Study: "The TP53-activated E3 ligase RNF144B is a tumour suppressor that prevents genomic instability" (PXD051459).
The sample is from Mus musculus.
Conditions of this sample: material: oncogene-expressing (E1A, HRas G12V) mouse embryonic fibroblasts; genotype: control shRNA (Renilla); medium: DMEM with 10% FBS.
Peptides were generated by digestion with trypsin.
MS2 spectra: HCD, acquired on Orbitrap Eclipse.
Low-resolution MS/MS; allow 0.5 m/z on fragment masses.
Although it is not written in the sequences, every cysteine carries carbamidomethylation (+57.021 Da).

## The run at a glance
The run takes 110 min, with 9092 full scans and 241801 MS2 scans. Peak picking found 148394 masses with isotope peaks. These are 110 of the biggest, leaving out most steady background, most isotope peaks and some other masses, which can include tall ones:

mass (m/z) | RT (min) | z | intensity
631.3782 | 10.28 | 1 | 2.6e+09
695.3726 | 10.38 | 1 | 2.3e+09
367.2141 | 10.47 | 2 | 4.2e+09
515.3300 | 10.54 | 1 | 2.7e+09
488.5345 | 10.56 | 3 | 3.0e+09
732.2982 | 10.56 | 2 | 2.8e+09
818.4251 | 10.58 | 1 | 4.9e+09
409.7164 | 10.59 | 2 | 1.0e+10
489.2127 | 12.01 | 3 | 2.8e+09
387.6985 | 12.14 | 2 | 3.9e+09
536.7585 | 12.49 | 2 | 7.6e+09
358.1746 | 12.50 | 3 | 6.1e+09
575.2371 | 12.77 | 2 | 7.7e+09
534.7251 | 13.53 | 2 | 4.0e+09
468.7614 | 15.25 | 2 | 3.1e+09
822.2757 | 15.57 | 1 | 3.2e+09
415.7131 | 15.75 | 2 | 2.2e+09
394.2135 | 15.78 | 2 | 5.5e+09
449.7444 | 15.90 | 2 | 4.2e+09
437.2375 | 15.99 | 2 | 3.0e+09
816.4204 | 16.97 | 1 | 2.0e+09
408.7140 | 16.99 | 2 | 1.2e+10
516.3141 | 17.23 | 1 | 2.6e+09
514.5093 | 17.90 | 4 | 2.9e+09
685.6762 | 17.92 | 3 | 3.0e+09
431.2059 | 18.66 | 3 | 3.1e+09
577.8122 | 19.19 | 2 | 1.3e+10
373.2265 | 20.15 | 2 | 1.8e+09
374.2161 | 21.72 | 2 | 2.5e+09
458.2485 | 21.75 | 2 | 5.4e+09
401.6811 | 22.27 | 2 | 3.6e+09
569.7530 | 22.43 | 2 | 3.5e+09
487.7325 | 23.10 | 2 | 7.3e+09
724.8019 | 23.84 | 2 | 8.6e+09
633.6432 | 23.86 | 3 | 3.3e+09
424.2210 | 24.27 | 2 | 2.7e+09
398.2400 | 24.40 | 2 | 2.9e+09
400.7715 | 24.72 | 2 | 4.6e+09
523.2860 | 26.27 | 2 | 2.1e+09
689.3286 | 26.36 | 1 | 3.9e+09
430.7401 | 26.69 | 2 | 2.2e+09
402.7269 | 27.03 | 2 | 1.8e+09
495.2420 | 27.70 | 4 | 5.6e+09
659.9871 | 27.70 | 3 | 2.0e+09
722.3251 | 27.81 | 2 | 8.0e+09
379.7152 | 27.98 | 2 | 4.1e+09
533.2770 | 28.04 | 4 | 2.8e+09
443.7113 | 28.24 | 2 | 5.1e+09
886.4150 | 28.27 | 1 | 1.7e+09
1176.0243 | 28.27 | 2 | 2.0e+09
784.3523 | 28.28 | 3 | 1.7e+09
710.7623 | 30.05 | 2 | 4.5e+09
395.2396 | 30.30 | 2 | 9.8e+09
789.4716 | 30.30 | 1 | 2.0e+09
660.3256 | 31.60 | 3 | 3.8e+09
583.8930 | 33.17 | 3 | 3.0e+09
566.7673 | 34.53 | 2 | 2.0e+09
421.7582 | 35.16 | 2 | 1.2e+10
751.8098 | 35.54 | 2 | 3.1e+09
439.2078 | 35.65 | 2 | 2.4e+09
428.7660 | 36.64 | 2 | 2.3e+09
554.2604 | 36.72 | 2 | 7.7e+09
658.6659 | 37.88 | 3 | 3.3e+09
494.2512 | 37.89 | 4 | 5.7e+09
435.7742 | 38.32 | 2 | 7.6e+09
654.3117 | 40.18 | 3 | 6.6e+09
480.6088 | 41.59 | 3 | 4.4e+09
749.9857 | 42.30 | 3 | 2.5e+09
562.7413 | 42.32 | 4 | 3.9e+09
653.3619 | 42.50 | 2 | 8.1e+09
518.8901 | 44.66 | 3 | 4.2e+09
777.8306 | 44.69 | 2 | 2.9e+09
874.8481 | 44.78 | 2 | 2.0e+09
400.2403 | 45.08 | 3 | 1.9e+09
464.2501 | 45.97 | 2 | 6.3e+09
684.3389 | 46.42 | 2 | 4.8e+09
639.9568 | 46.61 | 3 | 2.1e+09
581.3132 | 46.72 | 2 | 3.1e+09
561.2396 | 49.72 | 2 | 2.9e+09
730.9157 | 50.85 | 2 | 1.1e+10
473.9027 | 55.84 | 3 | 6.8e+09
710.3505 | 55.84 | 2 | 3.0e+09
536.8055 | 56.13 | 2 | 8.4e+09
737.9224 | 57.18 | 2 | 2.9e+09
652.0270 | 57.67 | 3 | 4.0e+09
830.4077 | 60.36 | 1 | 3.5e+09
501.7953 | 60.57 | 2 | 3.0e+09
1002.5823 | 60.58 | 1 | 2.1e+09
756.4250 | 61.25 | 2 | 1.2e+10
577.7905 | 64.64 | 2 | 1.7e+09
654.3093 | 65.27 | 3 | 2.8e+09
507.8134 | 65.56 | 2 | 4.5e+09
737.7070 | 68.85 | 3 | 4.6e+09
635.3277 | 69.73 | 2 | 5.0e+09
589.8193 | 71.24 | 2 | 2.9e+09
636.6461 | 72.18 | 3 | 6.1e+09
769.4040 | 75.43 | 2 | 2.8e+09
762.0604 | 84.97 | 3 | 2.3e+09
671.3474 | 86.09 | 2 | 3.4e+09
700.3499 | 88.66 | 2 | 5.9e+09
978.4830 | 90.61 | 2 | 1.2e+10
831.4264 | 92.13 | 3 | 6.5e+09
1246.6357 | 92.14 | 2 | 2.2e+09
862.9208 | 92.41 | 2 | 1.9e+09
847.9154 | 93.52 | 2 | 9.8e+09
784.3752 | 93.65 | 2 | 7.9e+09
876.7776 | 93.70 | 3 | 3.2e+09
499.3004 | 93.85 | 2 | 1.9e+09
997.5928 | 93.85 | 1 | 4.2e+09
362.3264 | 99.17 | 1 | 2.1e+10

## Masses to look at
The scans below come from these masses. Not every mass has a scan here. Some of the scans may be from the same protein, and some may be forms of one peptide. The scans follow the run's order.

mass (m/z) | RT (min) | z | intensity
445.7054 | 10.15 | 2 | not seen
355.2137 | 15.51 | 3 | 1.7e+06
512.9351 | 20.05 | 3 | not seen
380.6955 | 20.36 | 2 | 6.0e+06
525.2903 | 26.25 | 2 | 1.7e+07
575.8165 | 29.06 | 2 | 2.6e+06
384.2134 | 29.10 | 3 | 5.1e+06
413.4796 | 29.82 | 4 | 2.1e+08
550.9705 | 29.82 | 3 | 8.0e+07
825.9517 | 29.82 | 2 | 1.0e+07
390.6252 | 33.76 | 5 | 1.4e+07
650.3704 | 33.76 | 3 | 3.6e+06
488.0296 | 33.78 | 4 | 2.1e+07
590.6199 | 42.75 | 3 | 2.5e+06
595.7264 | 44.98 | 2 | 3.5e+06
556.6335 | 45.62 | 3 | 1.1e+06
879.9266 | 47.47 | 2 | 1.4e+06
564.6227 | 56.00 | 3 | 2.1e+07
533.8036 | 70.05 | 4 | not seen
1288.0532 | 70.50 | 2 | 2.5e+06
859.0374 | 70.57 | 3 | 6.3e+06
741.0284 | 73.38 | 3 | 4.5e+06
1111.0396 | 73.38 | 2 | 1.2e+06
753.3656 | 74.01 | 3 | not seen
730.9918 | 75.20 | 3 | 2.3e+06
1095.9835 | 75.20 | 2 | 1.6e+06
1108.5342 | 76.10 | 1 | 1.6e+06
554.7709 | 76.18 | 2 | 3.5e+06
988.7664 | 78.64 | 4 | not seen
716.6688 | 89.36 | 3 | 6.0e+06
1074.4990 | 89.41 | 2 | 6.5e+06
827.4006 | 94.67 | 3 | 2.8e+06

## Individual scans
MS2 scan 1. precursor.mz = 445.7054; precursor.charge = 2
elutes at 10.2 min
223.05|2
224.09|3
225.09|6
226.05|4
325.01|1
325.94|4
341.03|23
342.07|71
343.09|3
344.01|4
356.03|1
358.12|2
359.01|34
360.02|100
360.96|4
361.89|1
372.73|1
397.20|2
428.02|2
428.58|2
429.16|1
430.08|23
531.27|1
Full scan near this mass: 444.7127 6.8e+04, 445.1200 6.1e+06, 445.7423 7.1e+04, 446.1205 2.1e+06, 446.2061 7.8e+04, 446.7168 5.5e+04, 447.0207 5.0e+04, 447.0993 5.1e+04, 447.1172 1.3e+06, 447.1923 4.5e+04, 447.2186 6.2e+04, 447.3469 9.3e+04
Call: QSSGNGMIP, probability 0.70 or something else, probability 0.30
Protein: Uncharacterized protein (4930515G13Rik, Q9D545), if the peptide is right
Assignments:
* 342.07 = y3-H2O or b4-H2O
* 360.02 = y3 or b4

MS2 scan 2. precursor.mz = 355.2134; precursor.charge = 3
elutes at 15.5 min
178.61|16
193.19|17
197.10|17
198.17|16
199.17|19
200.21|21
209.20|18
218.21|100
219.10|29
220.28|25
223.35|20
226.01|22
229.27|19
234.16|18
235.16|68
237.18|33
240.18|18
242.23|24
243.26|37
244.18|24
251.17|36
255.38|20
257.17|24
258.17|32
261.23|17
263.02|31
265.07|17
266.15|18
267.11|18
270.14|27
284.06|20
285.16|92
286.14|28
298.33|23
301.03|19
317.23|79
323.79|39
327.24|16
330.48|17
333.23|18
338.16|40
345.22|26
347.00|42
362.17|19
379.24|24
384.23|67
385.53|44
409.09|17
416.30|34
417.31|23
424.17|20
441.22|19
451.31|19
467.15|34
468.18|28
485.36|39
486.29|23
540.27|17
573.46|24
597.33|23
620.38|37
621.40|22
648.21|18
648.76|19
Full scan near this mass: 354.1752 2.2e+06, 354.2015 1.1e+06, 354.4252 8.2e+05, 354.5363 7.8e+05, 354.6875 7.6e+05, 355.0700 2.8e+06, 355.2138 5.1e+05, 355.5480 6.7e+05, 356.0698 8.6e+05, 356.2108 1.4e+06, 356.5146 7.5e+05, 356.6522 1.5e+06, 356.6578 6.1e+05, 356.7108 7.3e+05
Call: RQVTYVVAK, probability 0.95
Protein: pre-rRNA 2'-O-ribose RNA methyltransferase FTSJ3 (Ftsj3, Q9DBE9)
Assignments:
* 218.21 = y2 +AK
* 317.23 = y3 +V
* 416.30 = y4 +V
* 285.16 = b2 +RQ
* 384.23 = b3 +V
* 485.36 = b4 +T
* 243.26 = b4^2
* 257.17 = a2

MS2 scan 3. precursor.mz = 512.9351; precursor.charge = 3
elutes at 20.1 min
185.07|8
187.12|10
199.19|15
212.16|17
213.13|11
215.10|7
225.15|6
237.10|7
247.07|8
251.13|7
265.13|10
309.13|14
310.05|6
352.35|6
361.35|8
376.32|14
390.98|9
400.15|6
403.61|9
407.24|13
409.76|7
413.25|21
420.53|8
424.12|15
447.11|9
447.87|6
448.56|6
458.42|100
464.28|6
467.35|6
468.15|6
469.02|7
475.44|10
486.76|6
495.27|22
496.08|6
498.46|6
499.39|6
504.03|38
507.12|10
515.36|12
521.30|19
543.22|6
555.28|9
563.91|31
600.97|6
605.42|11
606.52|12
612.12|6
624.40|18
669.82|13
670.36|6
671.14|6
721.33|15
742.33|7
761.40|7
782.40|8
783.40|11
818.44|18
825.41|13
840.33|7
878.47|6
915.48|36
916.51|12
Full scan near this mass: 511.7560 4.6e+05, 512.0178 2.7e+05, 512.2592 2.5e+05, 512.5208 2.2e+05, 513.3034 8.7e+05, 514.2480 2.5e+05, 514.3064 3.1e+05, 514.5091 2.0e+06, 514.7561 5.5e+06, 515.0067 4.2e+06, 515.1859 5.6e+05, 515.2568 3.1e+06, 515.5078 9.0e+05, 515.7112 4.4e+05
Call: VVPDPNPPPPQSHR, probability 0.99
Protein: ERBB receptor feedback inhibitor 1 (Errfi1, Q99JZ7)
Assignments:
* 624.40 = y5
* 721.33 = y6 +P
* 361.35 = y6^2
* 818.44 = y7 +P
* 409.76 = y7^2
* 915.48 = y8 +P
* 458.42 = y8^2
* 515.36 = y9^2 +N
* 563.91 = y10^2 +P
* 376.32 = y10^3
* 669.82 = y12^2 +PD
* 447.11 = y12^3
* 199.19 = b2 +VV
* 507.12 = precursor-H2O^3
* 916.51 = y8 isotope

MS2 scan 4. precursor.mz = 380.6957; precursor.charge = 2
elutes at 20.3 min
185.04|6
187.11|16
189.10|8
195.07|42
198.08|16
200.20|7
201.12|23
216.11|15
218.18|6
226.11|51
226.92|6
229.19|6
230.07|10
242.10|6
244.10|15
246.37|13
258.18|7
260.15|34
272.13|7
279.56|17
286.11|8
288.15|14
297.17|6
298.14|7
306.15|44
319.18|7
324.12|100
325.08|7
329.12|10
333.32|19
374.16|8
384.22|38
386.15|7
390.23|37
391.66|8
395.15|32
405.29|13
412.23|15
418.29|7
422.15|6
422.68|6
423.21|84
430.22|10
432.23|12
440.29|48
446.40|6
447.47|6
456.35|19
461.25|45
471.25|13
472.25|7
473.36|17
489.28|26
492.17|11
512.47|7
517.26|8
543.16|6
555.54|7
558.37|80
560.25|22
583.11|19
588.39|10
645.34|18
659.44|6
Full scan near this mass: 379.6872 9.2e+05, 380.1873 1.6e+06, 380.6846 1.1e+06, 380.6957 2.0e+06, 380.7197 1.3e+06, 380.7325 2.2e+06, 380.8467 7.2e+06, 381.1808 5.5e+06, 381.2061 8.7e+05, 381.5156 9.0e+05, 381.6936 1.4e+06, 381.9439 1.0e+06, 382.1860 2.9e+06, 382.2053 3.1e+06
Call: unknown

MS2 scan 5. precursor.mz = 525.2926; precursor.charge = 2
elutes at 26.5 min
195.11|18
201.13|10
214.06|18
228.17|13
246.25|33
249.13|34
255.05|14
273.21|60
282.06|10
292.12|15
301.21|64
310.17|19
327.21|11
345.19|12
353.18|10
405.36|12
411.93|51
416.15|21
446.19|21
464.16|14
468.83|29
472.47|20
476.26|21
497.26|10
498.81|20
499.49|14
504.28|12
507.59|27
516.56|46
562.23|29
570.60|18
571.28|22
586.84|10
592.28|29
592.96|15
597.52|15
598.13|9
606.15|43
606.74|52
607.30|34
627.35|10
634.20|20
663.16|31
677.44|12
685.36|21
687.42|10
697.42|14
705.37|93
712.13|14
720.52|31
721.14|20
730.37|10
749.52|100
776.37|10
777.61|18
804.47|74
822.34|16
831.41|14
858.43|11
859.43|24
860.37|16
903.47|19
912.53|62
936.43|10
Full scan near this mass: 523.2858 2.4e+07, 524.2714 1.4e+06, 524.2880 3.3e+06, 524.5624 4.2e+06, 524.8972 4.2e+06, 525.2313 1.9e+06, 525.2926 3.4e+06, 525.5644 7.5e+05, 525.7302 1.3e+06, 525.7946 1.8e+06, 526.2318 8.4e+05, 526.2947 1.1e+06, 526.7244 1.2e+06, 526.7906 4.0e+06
Call: HYYAVAVVK, probability 0.99
Protein: Serotransferrin (TF, Q29443, Bos taurus), a common contaminant
Assignments:
* 246.25 = y2 +VK
* 345.19 = y3 +V
* 749.52 = y7
* 912.53 = y8 +Y
* 301.21 = b2 +HY
* 464.16 = b3 +Y
* 705.37 = b6 +AVA
* 804.47 = b7 +V
* 903.47 = b8 +V
* 446.19 = b3-H2O
* 687.42 = b6-H2O
* 273.21 = a2
* 516.56 = precursor-H2O^2

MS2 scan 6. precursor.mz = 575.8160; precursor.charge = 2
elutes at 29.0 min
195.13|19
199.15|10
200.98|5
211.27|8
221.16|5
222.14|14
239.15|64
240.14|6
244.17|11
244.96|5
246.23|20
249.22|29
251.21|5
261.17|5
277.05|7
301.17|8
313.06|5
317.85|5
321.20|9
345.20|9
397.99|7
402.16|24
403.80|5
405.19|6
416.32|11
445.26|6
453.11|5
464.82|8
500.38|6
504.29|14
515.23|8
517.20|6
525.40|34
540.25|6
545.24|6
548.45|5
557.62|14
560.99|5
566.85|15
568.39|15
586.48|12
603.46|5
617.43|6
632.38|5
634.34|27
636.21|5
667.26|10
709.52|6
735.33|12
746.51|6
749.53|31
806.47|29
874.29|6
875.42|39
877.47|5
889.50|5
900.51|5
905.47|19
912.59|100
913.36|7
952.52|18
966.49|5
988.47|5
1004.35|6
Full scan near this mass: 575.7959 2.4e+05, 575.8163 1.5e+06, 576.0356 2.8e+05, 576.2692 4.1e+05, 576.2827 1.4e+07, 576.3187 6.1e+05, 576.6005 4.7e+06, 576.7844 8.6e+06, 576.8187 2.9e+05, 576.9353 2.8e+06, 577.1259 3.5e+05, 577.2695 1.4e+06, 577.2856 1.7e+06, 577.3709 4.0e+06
Relative to scan 5, the neutral mass is about 101.05 Da heavier. Recurring here: that scan's y2, y3, y7 and y8. Moved by the same mass: that scan's b2 to 402.16 (b3 here), b6 to 806.47 (b7 here), b7 to 905.47 (b8 here).
Call: THYYAVAVVK, probability 0.99
Protein: Serotransferrin (TF, Q29443, Bos taurus), a common contaminant
Assignments:
* 246.23 = y2 +VK
* 345.20 = y3 +V
* 416.32 = y4 +A
* 586.48 = y6 +AV
* 749.53 = y7 +Y
* 912.59 = y8 +Y
* 525.40 = y9^2 +H
* 239.15 = b2 +TH
* 402.16 = b3 +Y
* 636.21 = b5 +YA
* 735.33 = b6 +V
* 806.47 = b7 +A
* 905.47 = b8 +V
* 568.39 = y6-H2O
* 221.16 = b2-H2O
* 222.14 = b2-NH3
* 211.27 = a2
* 877.47 = a8
* 566.85 = precursor-H2O^2

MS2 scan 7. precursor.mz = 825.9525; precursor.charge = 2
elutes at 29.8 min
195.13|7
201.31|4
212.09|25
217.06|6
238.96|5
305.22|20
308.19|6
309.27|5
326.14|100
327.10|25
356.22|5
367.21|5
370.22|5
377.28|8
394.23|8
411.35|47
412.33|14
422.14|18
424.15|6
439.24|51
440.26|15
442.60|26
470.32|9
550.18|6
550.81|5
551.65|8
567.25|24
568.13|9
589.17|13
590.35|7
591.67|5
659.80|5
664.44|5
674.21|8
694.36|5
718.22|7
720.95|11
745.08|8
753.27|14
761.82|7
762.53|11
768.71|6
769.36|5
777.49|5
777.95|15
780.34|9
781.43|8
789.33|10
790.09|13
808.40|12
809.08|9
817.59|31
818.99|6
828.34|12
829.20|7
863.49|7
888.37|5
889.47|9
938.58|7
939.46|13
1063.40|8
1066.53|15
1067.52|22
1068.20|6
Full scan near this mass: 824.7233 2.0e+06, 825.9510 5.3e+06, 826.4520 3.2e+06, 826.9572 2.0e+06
Call: PNNLKPVVAEFHGTK, probability 0.99
Protein: Serotransferrin (TF, Q29443, Bos taurus), a common contaminant
Assignments:
* 305.22 = y3 +GTK
* 589.17 = y5 +FH
* 718.22 = y6 +E
* 789.33 = y7 +A
* 888.37 = y8 +V
* 777.49 = y14^2
* 212.09 = b2 +PN
* 326.14 = b3 +N
* 439.24 = b4 +L
* 567.25 = b5 +K
* 664.44 = b6 +P
* 424.15 = y4-H2O
* 1066.53 = y10-H2O
* 1067.52 = y10-NH3
* 195.13 = b2-NH3
* 308.19 = b3-H2O
* 422.14 = b4-NH3
* 440.26 = b4 isotope
* 568.13 = b5 isotope

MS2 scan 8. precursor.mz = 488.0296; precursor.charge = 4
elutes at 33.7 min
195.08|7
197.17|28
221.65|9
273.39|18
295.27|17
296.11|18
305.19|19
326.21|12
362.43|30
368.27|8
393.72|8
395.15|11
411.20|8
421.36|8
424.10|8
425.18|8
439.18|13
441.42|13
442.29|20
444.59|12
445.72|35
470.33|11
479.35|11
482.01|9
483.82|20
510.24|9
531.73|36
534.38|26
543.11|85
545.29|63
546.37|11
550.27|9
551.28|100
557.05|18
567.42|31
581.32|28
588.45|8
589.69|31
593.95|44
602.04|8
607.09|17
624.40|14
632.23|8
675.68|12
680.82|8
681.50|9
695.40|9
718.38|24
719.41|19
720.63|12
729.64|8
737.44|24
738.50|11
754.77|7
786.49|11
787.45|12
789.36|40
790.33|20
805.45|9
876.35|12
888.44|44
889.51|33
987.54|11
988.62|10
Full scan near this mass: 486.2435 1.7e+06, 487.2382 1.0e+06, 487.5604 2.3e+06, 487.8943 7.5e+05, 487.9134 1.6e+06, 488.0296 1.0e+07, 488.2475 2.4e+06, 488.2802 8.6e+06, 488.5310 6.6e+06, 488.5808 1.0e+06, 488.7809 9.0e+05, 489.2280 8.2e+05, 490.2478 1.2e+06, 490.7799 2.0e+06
Compared with scan 7, this peptide measures about 298.20 Da heavier. The peaks in common include scan 7's y3, y6, y7 and y8. Shifted by that mass: scan 7's b2 to 510.24 (b5 here), b3 to 624.40 (b6 here), b4 to 737.44 (b7 here).
Call: GLKPNNLKPVVAEFHGTK, probability 0.99
Protein: Serotransferrin (TF, Q29443, Bos taurus), a common contaminant
Assignments:
* 305.19 = y3 +GTK
* 442.29 = y4 +H
* 221.65 = y4^2
* 295.27 = y5^2 +F
* 718.38 = y6 +E
* 789.36 = y7 +A
* 888.44 = y8 +V
* 987.54 = y9 +V
* 543.11 = y10^2 +P
* 607.09 = y11^2 +K
* 551.28 = y15^3
* 593.95 = y16^3 +K
* 510.24 = b5
* 624.40 = b6 +N
* 737.44 = b7 +L
* 482.01 = b9^2 +KP
* 531.73 = b10^2 +V
* 581.32 = b11^2 +V
* 680.82 = b13^2 +AE
* 754.77 = b14^2 +F
* 425.18 = y4-NH3
* 368.27 = a4
* 483.82 = precursor-H2O^4
* 738.50 = b7 isotope
* 790.33 = y7 isotope

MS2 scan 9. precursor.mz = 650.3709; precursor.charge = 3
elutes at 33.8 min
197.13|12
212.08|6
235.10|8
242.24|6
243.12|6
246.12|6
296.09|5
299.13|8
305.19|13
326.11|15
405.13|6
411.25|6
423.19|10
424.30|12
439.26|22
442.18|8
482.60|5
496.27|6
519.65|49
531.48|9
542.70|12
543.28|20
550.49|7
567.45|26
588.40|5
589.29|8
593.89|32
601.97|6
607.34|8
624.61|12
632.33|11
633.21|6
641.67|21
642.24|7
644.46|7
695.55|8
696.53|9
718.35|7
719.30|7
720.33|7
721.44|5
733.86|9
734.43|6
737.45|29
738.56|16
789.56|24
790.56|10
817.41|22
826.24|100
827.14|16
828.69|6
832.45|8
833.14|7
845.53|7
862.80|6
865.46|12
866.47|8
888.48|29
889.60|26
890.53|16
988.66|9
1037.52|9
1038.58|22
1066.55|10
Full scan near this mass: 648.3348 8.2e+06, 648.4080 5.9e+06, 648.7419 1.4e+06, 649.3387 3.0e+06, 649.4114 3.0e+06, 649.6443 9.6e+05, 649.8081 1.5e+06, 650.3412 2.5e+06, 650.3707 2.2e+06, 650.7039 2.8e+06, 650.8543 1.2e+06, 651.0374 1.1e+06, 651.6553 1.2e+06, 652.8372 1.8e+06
The same neutral mass as scan 8, at another charge and at about the same time. Recurring here: that scan's b7, b10^2, y3, y4, y6, y8, y10^2 and y16^3.
Call: GLKPNNLKPVVAEFHGTK, probability 0.99
Protein: Serotransferrin (TF, Q29443, Bos taurus), a common contaminant
Assignments:
* 305.19 = y3 +GTK
* 442.18 = y4 +H
* 589.29 = y5 +F
* 718.35 = y6 +E
* 888.48 = y8 +VA
* 542.70 = y10^2 +PV
* 826.24 = y15^2
* 593.89 = y16^3 +K
* 299.13 = b3 +GLK
* 737.45 = b7
* 865.46 = b8 +K
* 531.48 = b10^2 +PV
* 1066.55 = y10-H2O
* 424.30 = y4-H2O or b8-H2O^2
* 738.56 = b7 isotope
* 866.47 = b8 isotope

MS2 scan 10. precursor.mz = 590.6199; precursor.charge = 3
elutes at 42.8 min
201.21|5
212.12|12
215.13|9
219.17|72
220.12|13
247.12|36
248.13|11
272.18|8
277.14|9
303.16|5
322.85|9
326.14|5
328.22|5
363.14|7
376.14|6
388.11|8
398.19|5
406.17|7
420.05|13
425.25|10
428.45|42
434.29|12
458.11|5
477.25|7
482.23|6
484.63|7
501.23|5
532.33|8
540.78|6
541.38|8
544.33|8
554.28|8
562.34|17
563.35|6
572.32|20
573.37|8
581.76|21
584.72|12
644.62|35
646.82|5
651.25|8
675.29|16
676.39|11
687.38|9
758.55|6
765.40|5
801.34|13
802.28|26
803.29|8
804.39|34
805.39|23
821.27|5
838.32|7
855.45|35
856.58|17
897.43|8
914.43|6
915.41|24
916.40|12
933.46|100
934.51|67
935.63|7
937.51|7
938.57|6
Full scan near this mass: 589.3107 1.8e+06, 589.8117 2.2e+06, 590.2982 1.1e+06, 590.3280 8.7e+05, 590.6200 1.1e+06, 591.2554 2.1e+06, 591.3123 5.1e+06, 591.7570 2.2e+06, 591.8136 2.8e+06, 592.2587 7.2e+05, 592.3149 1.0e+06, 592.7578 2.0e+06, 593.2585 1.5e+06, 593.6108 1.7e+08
Call: HSTVFDN[Deamidated]LPNPEDRK, probability 0.95
Protein: Serotransferrin (TF, Q29443, Bos taurus), a common contaminant
Assignments:
* 303.16 = y2 +RK
* 322.85 = y5^2 +PED
* 855.45 = y7 +PN
* 428.45 = y7^2
* 326.14 = b3 +HST
* 425.25 = b4 +V
* 572.32 = b5 +F
* 687.38 = b6 +D
* 802.28 = b7 +N[Deamidated]
* 915.41 = b8 +L
* 554.28 = b5-H2O
* 897.43 = b8-H2O
* 544.33 = a5
* 584.72 = precursor-H2O^3
* 573.37 = b5 isotope
* 803.29 = b7 isotope
* 856.58 = y7 isotope
* 916.40 = b8 isotope

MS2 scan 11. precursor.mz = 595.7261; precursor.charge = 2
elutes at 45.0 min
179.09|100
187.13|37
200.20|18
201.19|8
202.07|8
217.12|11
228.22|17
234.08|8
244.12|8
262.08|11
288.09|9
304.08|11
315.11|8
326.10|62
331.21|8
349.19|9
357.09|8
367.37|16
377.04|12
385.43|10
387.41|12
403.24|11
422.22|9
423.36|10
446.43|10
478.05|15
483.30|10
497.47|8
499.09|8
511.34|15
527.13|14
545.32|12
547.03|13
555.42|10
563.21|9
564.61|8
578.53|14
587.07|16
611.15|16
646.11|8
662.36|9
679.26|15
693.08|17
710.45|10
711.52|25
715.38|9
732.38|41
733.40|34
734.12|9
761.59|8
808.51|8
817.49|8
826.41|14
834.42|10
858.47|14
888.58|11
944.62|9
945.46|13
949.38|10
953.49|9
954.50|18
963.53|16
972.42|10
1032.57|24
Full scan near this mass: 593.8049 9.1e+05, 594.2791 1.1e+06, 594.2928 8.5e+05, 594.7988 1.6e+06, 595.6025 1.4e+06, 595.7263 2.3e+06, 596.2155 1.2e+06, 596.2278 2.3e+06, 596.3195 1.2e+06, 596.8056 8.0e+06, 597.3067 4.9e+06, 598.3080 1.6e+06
Call: SVTDCTSNFC, probability 0.99
Protein: Serotransferrin (TF, Q29443, Bos taurus), a common contaminant
Assignments:
* 179.09 = y1 +C
* 326.10 = y2 +F
* 527.13 = y4 +SN
* 187.13 = b2 +SV
* 288.09 = b3 +T
* 403.24 = b4 +D
* 563.21 = b5 +C
* 422.22 = y3-H2O

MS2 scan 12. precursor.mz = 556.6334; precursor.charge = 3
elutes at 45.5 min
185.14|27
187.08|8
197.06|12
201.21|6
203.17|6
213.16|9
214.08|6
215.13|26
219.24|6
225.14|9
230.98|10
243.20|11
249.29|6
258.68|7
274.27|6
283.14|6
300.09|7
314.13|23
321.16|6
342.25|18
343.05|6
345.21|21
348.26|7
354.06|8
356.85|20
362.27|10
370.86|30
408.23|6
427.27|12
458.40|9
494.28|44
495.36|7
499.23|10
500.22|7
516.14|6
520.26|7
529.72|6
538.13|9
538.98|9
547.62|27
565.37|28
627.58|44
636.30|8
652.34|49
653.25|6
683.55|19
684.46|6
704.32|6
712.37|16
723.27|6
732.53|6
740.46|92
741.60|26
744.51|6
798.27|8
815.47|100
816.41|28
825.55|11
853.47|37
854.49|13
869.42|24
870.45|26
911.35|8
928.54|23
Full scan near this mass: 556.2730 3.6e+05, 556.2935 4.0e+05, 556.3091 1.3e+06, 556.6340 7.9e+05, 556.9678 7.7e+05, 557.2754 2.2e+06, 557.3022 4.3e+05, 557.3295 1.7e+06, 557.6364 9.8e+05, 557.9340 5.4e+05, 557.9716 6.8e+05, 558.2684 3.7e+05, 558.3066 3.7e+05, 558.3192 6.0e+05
Call: VRDQQLIYSAGVYR, probability 0.99
Protein: Anaphase-promoting complex subunit 2 (Anapc2, Q8BZQ7)
Assignments:
* 219.24 = y3^2 +VYR
* 494.28 = y4 +G
* 565.37 = y5 +A
* 652.34 = y6 +S
* 815.47 = y7 +Y
* 408.23 = y7^2
* 928.54 = y8 +I
* 499.23 = b4
* 314.13 = b5^2 +Q
* 740.46 = b6 +L
* 370.86 = b6^2
* 853.47 = b7 +I
* 427.27 = b7^2
* 321.16 = y2-NH3
* 495.36 = y4 isotope
* 653.25 = y6 isotope
* 741.60 = b6 isotope
* 816.41 = y7 isotope
* 854.49 = b7 isotope

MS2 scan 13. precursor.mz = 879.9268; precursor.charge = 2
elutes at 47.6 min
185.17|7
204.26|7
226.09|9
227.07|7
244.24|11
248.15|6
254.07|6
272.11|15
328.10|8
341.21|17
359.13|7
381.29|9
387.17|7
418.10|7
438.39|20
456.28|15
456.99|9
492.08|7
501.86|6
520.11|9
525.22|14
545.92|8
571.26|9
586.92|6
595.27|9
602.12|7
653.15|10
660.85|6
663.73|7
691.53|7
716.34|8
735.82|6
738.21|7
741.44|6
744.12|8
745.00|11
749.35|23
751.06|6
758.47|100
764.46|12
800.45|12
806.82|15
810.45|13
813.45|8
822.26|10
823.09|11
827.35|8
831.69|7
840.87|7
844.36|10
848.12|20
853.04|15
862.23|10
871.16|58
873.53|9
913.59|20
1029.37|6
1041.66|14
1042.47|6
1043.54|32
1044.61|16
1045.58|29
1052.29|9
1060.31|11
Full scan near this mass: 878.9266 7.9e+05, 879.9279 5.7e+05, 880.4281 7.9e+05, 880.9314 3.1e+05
Call: DKPDN[Deamidated]FQLFQSPHGK, probability 0.80 or DKPDNFQ[Deamidated]LFQSPHGK, probability 0.15
Protein: Serotransferrin (TF, Q29443, Bos taurus), a common contaminant
Assignments, taking the likeliest candidate:
* 204.26 = y2 +GK
* 438.39 = y4 +PH
* 525.22 = y5 +S
* 800.45 = y7 +FQ
* 913.59 = y8 +L
* 1041.66 = y9 +Q
* 758.47 = y13^2
* 244.24 = b2 +DK
* 456.28 = b4 +PD
* 571.26 = b5 +N[Deamidated]
* 813.45 = y14-H2O^2
* 226.09 = b2-H2O
* 341.21 = y3 or b3
* 871.16 = precursor-H2O^2
* 1042.47 = y9 isotope

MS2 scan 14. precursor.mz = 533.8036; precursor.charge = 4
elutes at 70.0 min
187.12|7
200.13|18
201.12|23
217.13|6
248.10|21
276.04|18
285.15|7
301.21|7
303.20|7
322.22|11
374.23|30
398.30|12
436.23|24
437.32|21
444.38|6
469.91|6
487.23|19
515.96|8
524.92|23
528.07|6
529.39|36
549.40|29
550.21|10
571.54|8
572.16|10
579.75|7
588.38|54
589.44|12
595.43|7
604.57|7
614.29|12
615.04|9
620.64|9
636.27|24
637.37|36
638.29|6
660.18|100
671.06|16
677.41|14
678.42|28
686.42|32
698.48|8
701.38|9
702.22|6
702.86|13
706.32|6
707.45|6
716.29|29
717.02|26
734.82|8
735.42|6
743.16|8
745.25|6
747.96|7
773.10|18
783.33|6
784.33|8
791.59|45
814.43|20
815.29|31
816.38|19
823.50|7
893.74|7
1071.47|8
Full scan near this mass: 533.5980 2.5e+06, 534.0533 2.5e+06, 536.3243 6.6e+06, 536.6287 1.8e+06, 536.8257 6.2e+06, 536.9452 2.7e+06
Call: RQLPVLWHQCLLTLAQR, probability 0.99
Protein: Bystin (Bysl, O54825)
Assignments:
* 303.20 = y2 +QR
* 374.23 = y3 +A
* 487.23 = y4 +L
* 588.38 = y5 +T
* 701.38 = y6 +L
* 814.43 = y7 +L
* 620.64 = y10^2 +HQC
* 398.30 = b3 +RQL
* 248.10 = b4^2 +P
* 579.75 = b9^2
* 660.18 = b10^2 +C
* 716.29 = b11^2 +L
* 773.10 = b12^2 +L
* 823.50 = b13^2 +T
* 549.40 = b13^3
* 529.39 = precursor-H2O^4
* 589.44 = y5 isotope

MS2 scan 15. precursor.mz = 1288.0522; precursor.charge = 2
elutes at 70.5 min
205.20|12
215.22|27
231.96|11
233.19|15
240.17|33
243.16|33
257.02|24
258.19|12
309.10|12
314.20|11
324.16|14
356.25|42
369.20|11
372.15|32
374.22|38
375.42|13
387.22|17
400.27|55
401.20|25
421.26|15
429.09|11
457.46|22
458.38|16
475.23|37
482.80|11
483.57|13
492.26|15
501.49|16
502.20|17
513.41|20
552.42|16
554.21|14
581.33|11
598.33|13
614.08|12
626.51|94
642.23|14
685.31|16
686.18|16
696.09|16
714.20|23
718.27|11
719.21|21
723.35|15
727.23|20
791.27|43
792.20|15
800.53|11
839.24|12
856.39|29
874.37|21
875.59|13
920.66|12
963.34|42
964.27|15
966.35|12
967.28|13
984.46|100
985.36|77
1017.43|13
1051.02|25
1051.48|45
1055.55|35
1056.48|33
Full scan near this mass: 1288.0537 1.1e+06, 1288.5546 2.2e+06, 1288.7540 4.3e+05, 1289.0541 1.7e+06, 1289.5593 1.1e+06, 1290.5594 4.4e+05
Call: ELMTPAACPEPPPEAPSDGDHDEL, probability 0.90
Protein: Glucosidase 2 subunit beta (Prkcsh, O08795)
Assignments:
* 513.41 = y4
* 685.31 = y6 +GD
* 984.46 = y9 +PSD
* 1055.55 = y10 +A
* 1051.02 = y20^2
* 243.16 = b2 +EL
* 374.22 = b3 +M
* 475.23 = b4 +T
* 874.37 = b8
* 356.25 = b3-H2O
* 554.21 = b5-H2O
* 856.39 = b8-H2O
* 215.22 = a2
* 985.36 = y9 isotope

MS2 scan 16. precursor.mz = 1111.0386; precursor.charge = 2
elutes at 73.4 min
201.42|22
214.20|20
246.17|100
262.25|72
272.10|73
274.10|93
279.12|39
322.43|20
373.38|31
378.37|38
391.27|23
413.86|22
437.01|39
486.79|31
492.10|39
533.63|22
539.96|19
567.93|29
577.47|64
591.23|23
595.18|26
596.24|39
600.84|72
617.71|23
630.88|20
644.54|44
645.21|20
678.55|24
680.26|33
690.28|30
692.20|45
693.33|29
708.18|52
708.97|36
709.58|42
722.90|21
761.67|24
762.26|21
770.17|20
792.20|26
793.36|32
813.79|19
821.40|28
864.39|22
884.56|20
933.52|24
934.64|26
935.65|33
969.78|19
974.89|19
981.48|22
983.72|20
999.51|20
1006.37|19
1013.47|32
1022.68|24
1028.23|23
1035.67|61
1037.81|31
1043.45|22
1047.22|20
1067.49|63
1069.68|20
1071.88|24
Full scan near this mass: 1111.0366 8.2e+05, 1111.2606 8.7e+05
Call: CIYSALILHDDEVTVTEDK, probability 0.99
Protein: Large ribosomal subunit protein P1 (Rplp1, P47955)
Assignments:
* 262.25 = y2 +DK
* 391.27 = y3 +E
* 492.10 = y4 +T
* 591.23 = y5 +V
* 692.20 = y6 +T
* 644.54 = y11^2
* 813.79 = y14^2 +LIL
* 274.10 = b2 +CI
* 437.01 = b3 +Y
* 595.18 = b5 +SA
* 708.18 = b6 +L
* 821.40 = b7 +I
* 934.64 = b8 +L
* 690.28 = b6-H2O
* 246.17 = a2

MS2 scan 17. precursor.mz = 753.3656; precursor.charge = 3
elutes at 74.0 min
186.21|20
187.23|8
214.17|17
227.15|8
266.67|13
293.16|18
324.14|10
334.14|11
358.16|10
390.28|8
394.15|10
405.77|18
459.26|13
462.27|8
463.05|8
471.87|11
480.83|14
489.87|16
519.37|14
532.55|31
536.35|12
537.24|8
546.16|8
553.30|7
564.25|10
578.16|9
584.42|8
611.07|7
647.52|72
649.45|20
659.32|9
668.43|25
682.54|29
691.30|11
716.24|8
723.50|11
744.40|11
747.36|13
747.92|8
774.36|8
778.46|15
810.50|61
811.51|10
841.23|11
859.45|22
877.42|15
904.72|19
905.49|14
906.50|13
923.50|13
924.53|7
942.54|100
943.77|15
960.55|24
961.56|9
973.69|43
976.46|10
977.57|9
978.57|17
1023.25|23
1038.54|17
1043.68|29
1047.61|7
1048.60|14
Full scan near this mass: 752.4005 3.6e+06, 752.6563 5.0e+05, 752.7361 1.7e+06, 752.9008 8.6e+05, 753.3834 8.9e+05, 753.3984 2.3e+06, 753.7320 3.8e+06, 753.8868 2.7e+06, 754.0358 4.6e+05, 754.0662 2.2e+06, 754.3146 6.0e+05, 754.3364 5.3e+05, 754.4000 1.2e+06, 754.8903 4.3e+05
Call: [Acetyl]-MAGLGPGGGDSEGGPRPLFCRK, probability 0.90
Protein: Protein kinase C gamma type (Prkcg, P63318)
Assignments:
* 723.50 = y5
* 976.46 = y7 +RP
* 659.32 = y11^2
* 942.54 = b11
* 471.87 = b11^2
* 536.35 = b12^2 +E
* 978.57 = b20^2
* 227.15 = b2-H2O
* 584.42 = b14-H2O^2
* 1047.61 = b21-H2O^2

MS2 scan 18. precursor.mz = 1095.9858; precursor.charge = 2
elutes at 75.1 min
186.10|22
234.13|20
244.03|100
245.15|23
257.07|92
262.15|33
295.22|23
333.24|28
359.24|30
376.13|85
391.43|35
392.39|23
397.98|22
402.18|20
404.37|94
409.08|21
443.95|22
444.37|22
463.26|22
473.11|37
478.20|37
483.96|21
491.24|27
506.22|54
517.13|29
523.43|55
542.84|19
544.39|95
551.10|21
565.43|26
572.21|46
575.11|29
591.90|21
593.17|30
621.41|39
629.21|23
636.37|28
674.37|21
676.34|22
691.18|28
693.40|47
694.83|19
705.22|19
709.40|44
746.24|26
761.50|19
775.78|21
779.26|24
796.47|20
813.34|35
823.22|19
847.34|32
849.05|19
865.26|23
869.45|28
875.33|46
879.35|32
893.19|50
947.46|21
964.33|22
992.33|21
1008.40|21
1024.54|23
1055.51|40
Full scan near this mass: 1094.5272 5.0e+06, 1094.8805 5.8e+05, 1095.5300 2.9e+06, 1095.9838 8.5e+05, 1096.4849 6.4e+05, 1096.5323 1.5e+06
Call: AANFFSASCVPCADQSSFPK, probability 0.99
Protein: Serotransferrin (TF, Q29443, Bos taurus), a common contaminant
Assignments:
* 244.03 = y2 +PK
* 391.43 = y3 +F
* 478.20 = y4 +S
* 565.43 = y5 +S
* 693.40 = y6 +Q
* 879.35 = y8 +AD
* 257.07 = b3 +AAN
* 404.37 = b4 +F
* 551.10 = b5 +F
* 709.40 = b7 +SA
* 796.47 = b8 +S
* 1055.51 = b10 +CV
* 676.34 = y6-NH3
* 779.26 = b8-NH3

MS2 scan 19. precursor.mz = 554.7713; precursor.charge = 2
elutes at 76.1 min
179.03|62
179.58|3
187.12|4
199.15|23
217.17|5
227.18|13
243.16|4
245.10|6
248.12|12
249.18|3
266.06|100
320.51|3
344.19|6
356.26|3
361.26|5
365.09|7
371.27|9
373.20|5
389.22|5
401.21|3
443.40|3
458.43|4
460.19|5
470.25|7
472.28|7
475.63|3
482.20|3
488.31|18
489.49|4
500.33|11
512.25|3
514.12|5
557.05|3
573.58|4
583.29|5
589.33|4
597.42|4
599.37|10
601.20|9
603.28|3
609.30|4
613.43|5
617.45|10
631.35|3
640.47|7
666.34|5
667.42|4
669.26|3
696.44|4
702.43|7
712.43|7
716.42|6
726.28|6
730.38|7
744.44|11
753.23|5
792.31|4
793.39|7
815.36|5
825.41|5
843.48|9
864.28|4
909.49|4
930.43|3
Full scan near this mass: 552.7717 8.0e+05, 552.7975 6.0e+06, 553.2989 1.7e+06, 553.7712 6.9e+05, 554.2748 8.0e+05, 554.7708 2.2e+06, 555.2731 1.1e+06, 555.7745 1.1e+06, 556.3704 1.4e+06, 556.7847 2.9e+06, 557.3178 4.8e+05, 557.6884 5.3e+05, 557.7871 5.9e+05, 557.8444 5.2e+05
Call: ILESGPFVSC, probability 0.99
Protein: Serotransferrin (TF, Q29443, Bos taurus), a common contaminant
Assignments:
* 179.03 = y1 +C
* 266.06 = y2 +S
* 365.09 = y3 +V
* 512.25 = y4 +F
* 609.30 = y5 +P
* 666.34 = y6 +G
* 753.23 = y7 +S
* 227.18 = b2 +IL
* 356.26 = b3 +E
* 443.40 = b4 +S
* 500.33 = b5 +G
* 597.42 = b6 +P
* 744.44 = b7 +F
* 843.48 = b8 +V
* 930.43 = b9 +S
* 248.12 = y2-H2O
* 864.28 = y8-H2O
* 482.20 = b5-H2O
* 825.41 = b8-H2O
* 199.15 = a2
* 472.28 = a5
* 716.42 = a7

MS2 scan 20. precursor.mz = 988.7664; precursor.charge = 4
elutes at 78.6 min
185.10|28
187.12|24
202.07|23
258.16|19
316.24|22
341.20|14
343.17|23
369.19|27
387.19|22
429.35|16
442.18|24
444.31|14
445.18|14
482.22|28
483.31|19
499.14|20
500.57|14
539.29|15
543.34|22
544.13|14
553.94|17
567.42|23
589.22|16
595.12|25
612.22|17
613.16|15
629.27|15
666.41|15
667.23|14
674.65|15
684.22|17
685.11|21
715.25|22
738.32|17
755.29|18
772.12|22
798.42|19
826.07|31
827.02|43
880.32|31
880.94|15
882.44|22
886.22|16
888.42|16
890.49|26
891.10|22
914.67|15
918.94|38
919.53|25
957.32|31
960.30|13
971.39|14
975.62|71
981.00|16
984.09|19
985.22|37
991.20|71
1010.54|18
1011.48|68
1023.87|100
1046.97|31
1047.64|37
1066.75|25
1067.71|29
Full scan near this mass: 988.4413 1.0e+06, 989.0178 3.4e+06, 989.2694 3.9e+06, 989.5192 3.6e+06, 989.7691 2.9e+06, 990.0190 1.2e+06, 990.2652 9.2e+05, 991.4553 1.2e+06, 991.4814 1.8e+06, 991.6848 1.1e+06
Against scan 9, the neutral mass is about 2002.95 Da heavier. Shared peaks include that scan's y4, y5, y8 and y15^2.
Call: AISNNEADAVTLDGGLVYEAGLKPNNLKPVVAEFHGTK, probability 0.90
Protein: Serotransferrin (TF, Q29443, Bos taurus), a common contaminant
Assignments:
* 442.18 = y4
* 589.22 = y5 +F
* 888.42 = y8 +VAE
* 826.07 = y15^2
* 1010.54 = y19^2
* 880.32 = y25^3
* 918.94 = y26^3 +D
* 1046.97 = y30^3
* 185.10 = b2 +AI
* 629.27 = b6
* 886.22 = b9 +ADA
* 985.22 = b10 +V
* 369.19 = b4-NH3
* 482.22 = b5-H2O
* 612.22 = b6-NH3

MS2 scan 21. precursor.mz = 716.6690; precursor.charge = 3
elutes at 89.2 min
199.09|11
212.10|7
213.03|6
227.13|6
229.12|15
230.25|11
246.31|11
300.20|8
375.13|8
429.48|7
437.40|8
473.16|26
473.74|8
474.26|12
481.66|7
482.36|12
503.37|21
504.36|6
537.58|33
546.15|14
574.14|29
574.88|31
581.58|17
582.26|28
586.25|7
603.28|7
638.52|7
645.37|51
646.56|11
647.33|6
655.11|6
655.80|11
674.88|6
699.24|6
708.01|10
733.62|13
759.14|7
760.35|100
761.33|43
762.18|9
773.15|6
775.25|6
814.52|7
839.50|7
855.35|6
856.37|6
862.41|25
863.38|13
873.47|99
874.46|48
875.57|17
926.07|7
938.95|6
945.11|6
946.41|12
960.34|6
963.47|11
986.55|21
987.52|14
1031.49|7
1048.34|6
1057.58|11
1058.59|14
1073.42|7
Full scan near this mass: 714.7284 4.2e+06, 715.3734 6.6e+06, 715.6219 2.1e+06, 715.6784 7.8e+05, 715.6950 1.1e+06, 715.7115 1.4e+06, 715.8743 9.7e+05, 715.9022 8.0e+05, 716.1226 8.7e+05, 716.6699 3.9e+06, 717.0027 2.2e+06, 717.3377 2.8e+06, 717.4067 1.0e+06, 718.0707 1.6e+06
Call: MPPYDEETQAIIDAAQEAR, probability 0.99
Protein: Glucosidase 2 subunit beta (Prkcsh, O08795)
Assignments:
* 246.31 = y2 +AR
* 375.13 = y3 +E
* 503.37 = y4 +Q
* 645.37 = y6 +AA
* 760.35 = y7 +D
* 873.47 = y8 +I
* 437.40 = y8^2
* 986.55 = y9 +I
* 1057.58 = y10 +A
* 773.15 = y14^2
* 229.12 = b2 +MP
* 862.41 = b7
* 963.47 = b8 +T
* 482.36 = b8^2
* 546.15 = b9^2 +Q
* 638.52 = b11^2 +AI
* 856.37 = y8-NH3
* 586.25 = b5-H2O
* 1073.42 = b9-H2O
* 537.58 = b9-H2O^2
* 814.52 = b15-H2O^2
* 504.36 = y4 isotope
* 646.56 = y6 isotope
* 761.33 = y7 isotope
* 863.38 = b7 isotope
* 874.46 = y8 isotope

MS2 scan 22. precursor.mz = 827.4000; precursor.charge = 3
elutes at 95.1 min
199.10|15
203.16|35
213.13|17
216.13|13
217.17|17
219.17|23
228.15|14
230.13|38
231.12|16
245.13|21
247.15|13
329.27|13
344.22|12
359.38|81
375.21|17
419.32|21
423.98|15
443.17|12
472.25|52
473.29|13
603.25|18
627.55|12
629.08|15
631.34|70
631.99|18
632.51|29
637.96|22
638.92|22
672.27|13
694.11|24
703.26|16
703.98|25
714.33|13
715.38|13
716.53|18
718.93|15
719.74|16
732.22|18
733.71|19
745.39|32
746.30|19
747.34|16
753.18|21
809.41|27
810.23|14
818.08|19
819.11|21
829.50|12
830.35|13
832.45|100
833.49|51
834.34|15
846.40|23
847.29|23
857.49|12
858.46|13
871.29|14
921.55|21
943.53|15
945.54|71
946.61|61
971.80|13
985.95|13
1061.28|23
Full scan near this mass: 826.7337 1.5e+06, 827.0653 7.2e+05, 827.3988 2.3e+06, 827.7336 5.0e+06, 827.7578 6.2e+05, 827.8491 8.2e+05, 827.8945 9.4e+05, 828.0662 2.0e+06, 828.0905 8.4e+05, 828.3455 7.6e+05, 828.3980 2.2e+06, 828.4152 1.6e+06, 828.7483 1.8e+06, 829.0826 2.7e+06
Call: MVQIMENPFVQSMLSNPDLMR, probability 0.99
Protein: Ubiquilin-1 (Ubqln1, Q8R317)
Assignments:
* 419.32 = y3 +LMR
* 631.34 = y5 +PD
* 745.39 = y6 +N
* 832.45 = y7 +S
* 945.54 = y8 +L
* 818.08 = y14^2
* 359.38 = b3 +MVQ
* 472.25 = b4 +I
* 603.25 = b5 +M
* 846.40 = b7 +EN
* 943.53 = b8 +P
* 213.13 = b2-H2O
* 714.33 = b6-H2O
* 715.38 = b6-NH3
* 203.16 = a2
* 473.29 = b4 isotope
* 746.30 = y6 isotope
* 833.49 = y7 isotope

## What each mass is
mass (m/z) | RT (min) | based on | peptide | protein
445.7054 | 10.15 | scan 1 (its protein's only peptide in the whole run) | QSSGNGMIP (uncertain) | Uncharacterized protein (Q9D545), if the peptide is right (rests on one peptide)
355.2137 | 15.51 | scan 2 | RQVTYVVAK | Ftsj3
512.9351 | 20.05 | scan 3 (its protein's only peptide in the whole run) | VVPDPNPPPPQSHR | Errfi1 (rests on one peptide)
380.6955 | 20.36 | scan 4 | unknown | -
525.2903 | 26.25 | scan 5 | HYYAVAVVK | TF of Bos taurus, a contaminant
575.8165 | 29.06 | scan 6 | THYYAVAVVK | TF of Bos taurus, a contaminant
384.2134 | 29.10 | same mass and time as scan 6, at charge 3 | THYYAVAVVK | TF of Bos taurus, a contaminant
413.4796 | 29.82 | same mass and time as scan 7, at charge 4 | PNNLKPVVAEFHGTK | TF of Bos taurus, a contaminant
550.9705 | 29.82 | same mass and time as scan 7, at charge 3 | PNNLKPVVAEFHGTK | TF of Bos taurus, a contaminant
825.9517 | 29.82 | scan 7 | PNNLKPVVAEFHGTK | TF of Bos taurus, a contaminant
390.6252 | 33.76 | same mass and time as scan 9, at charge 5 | GLKPNNLKPVVAEFHGTK | TF of Bos taurus, a contaminant
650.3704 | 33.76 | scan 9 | GLKPNNLKPVVAEFHGTK | TF of Bos taurus, a contaminant
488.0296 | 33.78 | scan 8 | GLKPNNLKPVVAEFHGTK | TF of Bos taurus, a contaminant
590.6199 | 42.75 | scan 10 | HSTVFDN[Deamidated]LPNPEDRK | TF of Bos taurus, a contaminant
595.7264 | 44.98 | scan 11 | SVTDCTSNFC | TF of Bos taurus, a contaminant
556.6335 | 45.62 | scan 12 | VRDQQLIYSAGVYR | Anapc2
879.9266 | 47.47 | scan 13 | DKPDN[Deamidated]FQLFQSPHGK (site uncertain) | TF of Bos taurus, a contaminant
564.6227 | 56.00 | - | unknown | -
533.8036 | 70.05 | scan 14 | RQLPVLWHQCLLTLAQR | Bysl
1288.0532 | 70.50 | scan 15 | ELMTPAACPEPPPEAPSDGDHDEL | Prkcsh
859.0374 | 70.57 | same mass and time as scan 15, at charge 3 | ELMTPAACPEPPPEAPSDGDHDEL | Prkcsh
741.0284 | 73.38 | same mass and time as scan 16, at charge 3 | CIYSALILHDDEVTVTEDK | Rplp1
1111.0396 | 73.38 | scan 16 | CIYSALILHDDEVTVTEDK | Rplp1
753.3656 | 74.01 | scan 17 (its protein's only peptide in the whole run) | [Acetyl]-MAGLGPGGGDSEGGPRPLFCRK | Prkcg (rests on one peptide)
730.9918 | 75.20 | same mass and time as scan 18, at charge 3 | AANFFSASCVPCADQSSFPK | TF of Bos taurus, a contaminant
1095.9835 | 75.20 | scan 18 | AANFFSASCVPCADQSSFPK | TF of Bos taurus, a contaminant
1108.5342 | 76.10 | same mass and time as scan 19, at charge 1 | ILESGPFVSC | TF of Bos taurus, a contaminant
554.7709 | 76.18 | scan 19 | ILESGPFVSC | TF of Bos taurus, a contaminant
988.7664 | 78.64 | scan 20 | AISNNEADAVTLDGGLVYEAGLKPNNLKPVVAEFHGTK | TF of Bos taurus, a contaminant
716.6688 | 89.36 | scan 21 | MPPYDEETQAIIDAAQEAR | Prkcsh
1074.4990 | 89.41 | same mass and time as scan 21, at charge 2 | MPPYDEETQAIIDAAQEAR | Prkcsh
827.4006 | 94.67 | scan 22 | MVQIMENPFVQSMLSNPDLMR | Ubqln1

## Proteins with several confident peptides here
- Scans 5, 6, 7, 8, 9, 10, 11, 13, 18, 19 and 20: 10 peptides of Serotransferrin (TF, Q29443, Bos taurus), a common contaminant. These scans cover residues 48-57, 69-106, 111-120, 168-187, 230-244, 300-314 and 637-646 of its 704 residues.
- Scans 15 and 21: 2 peptides of Glucosidase 2 subunit beta (Prkcsh, O08795). These scans cover residues 349-367 and 498-521 of its 521 residues.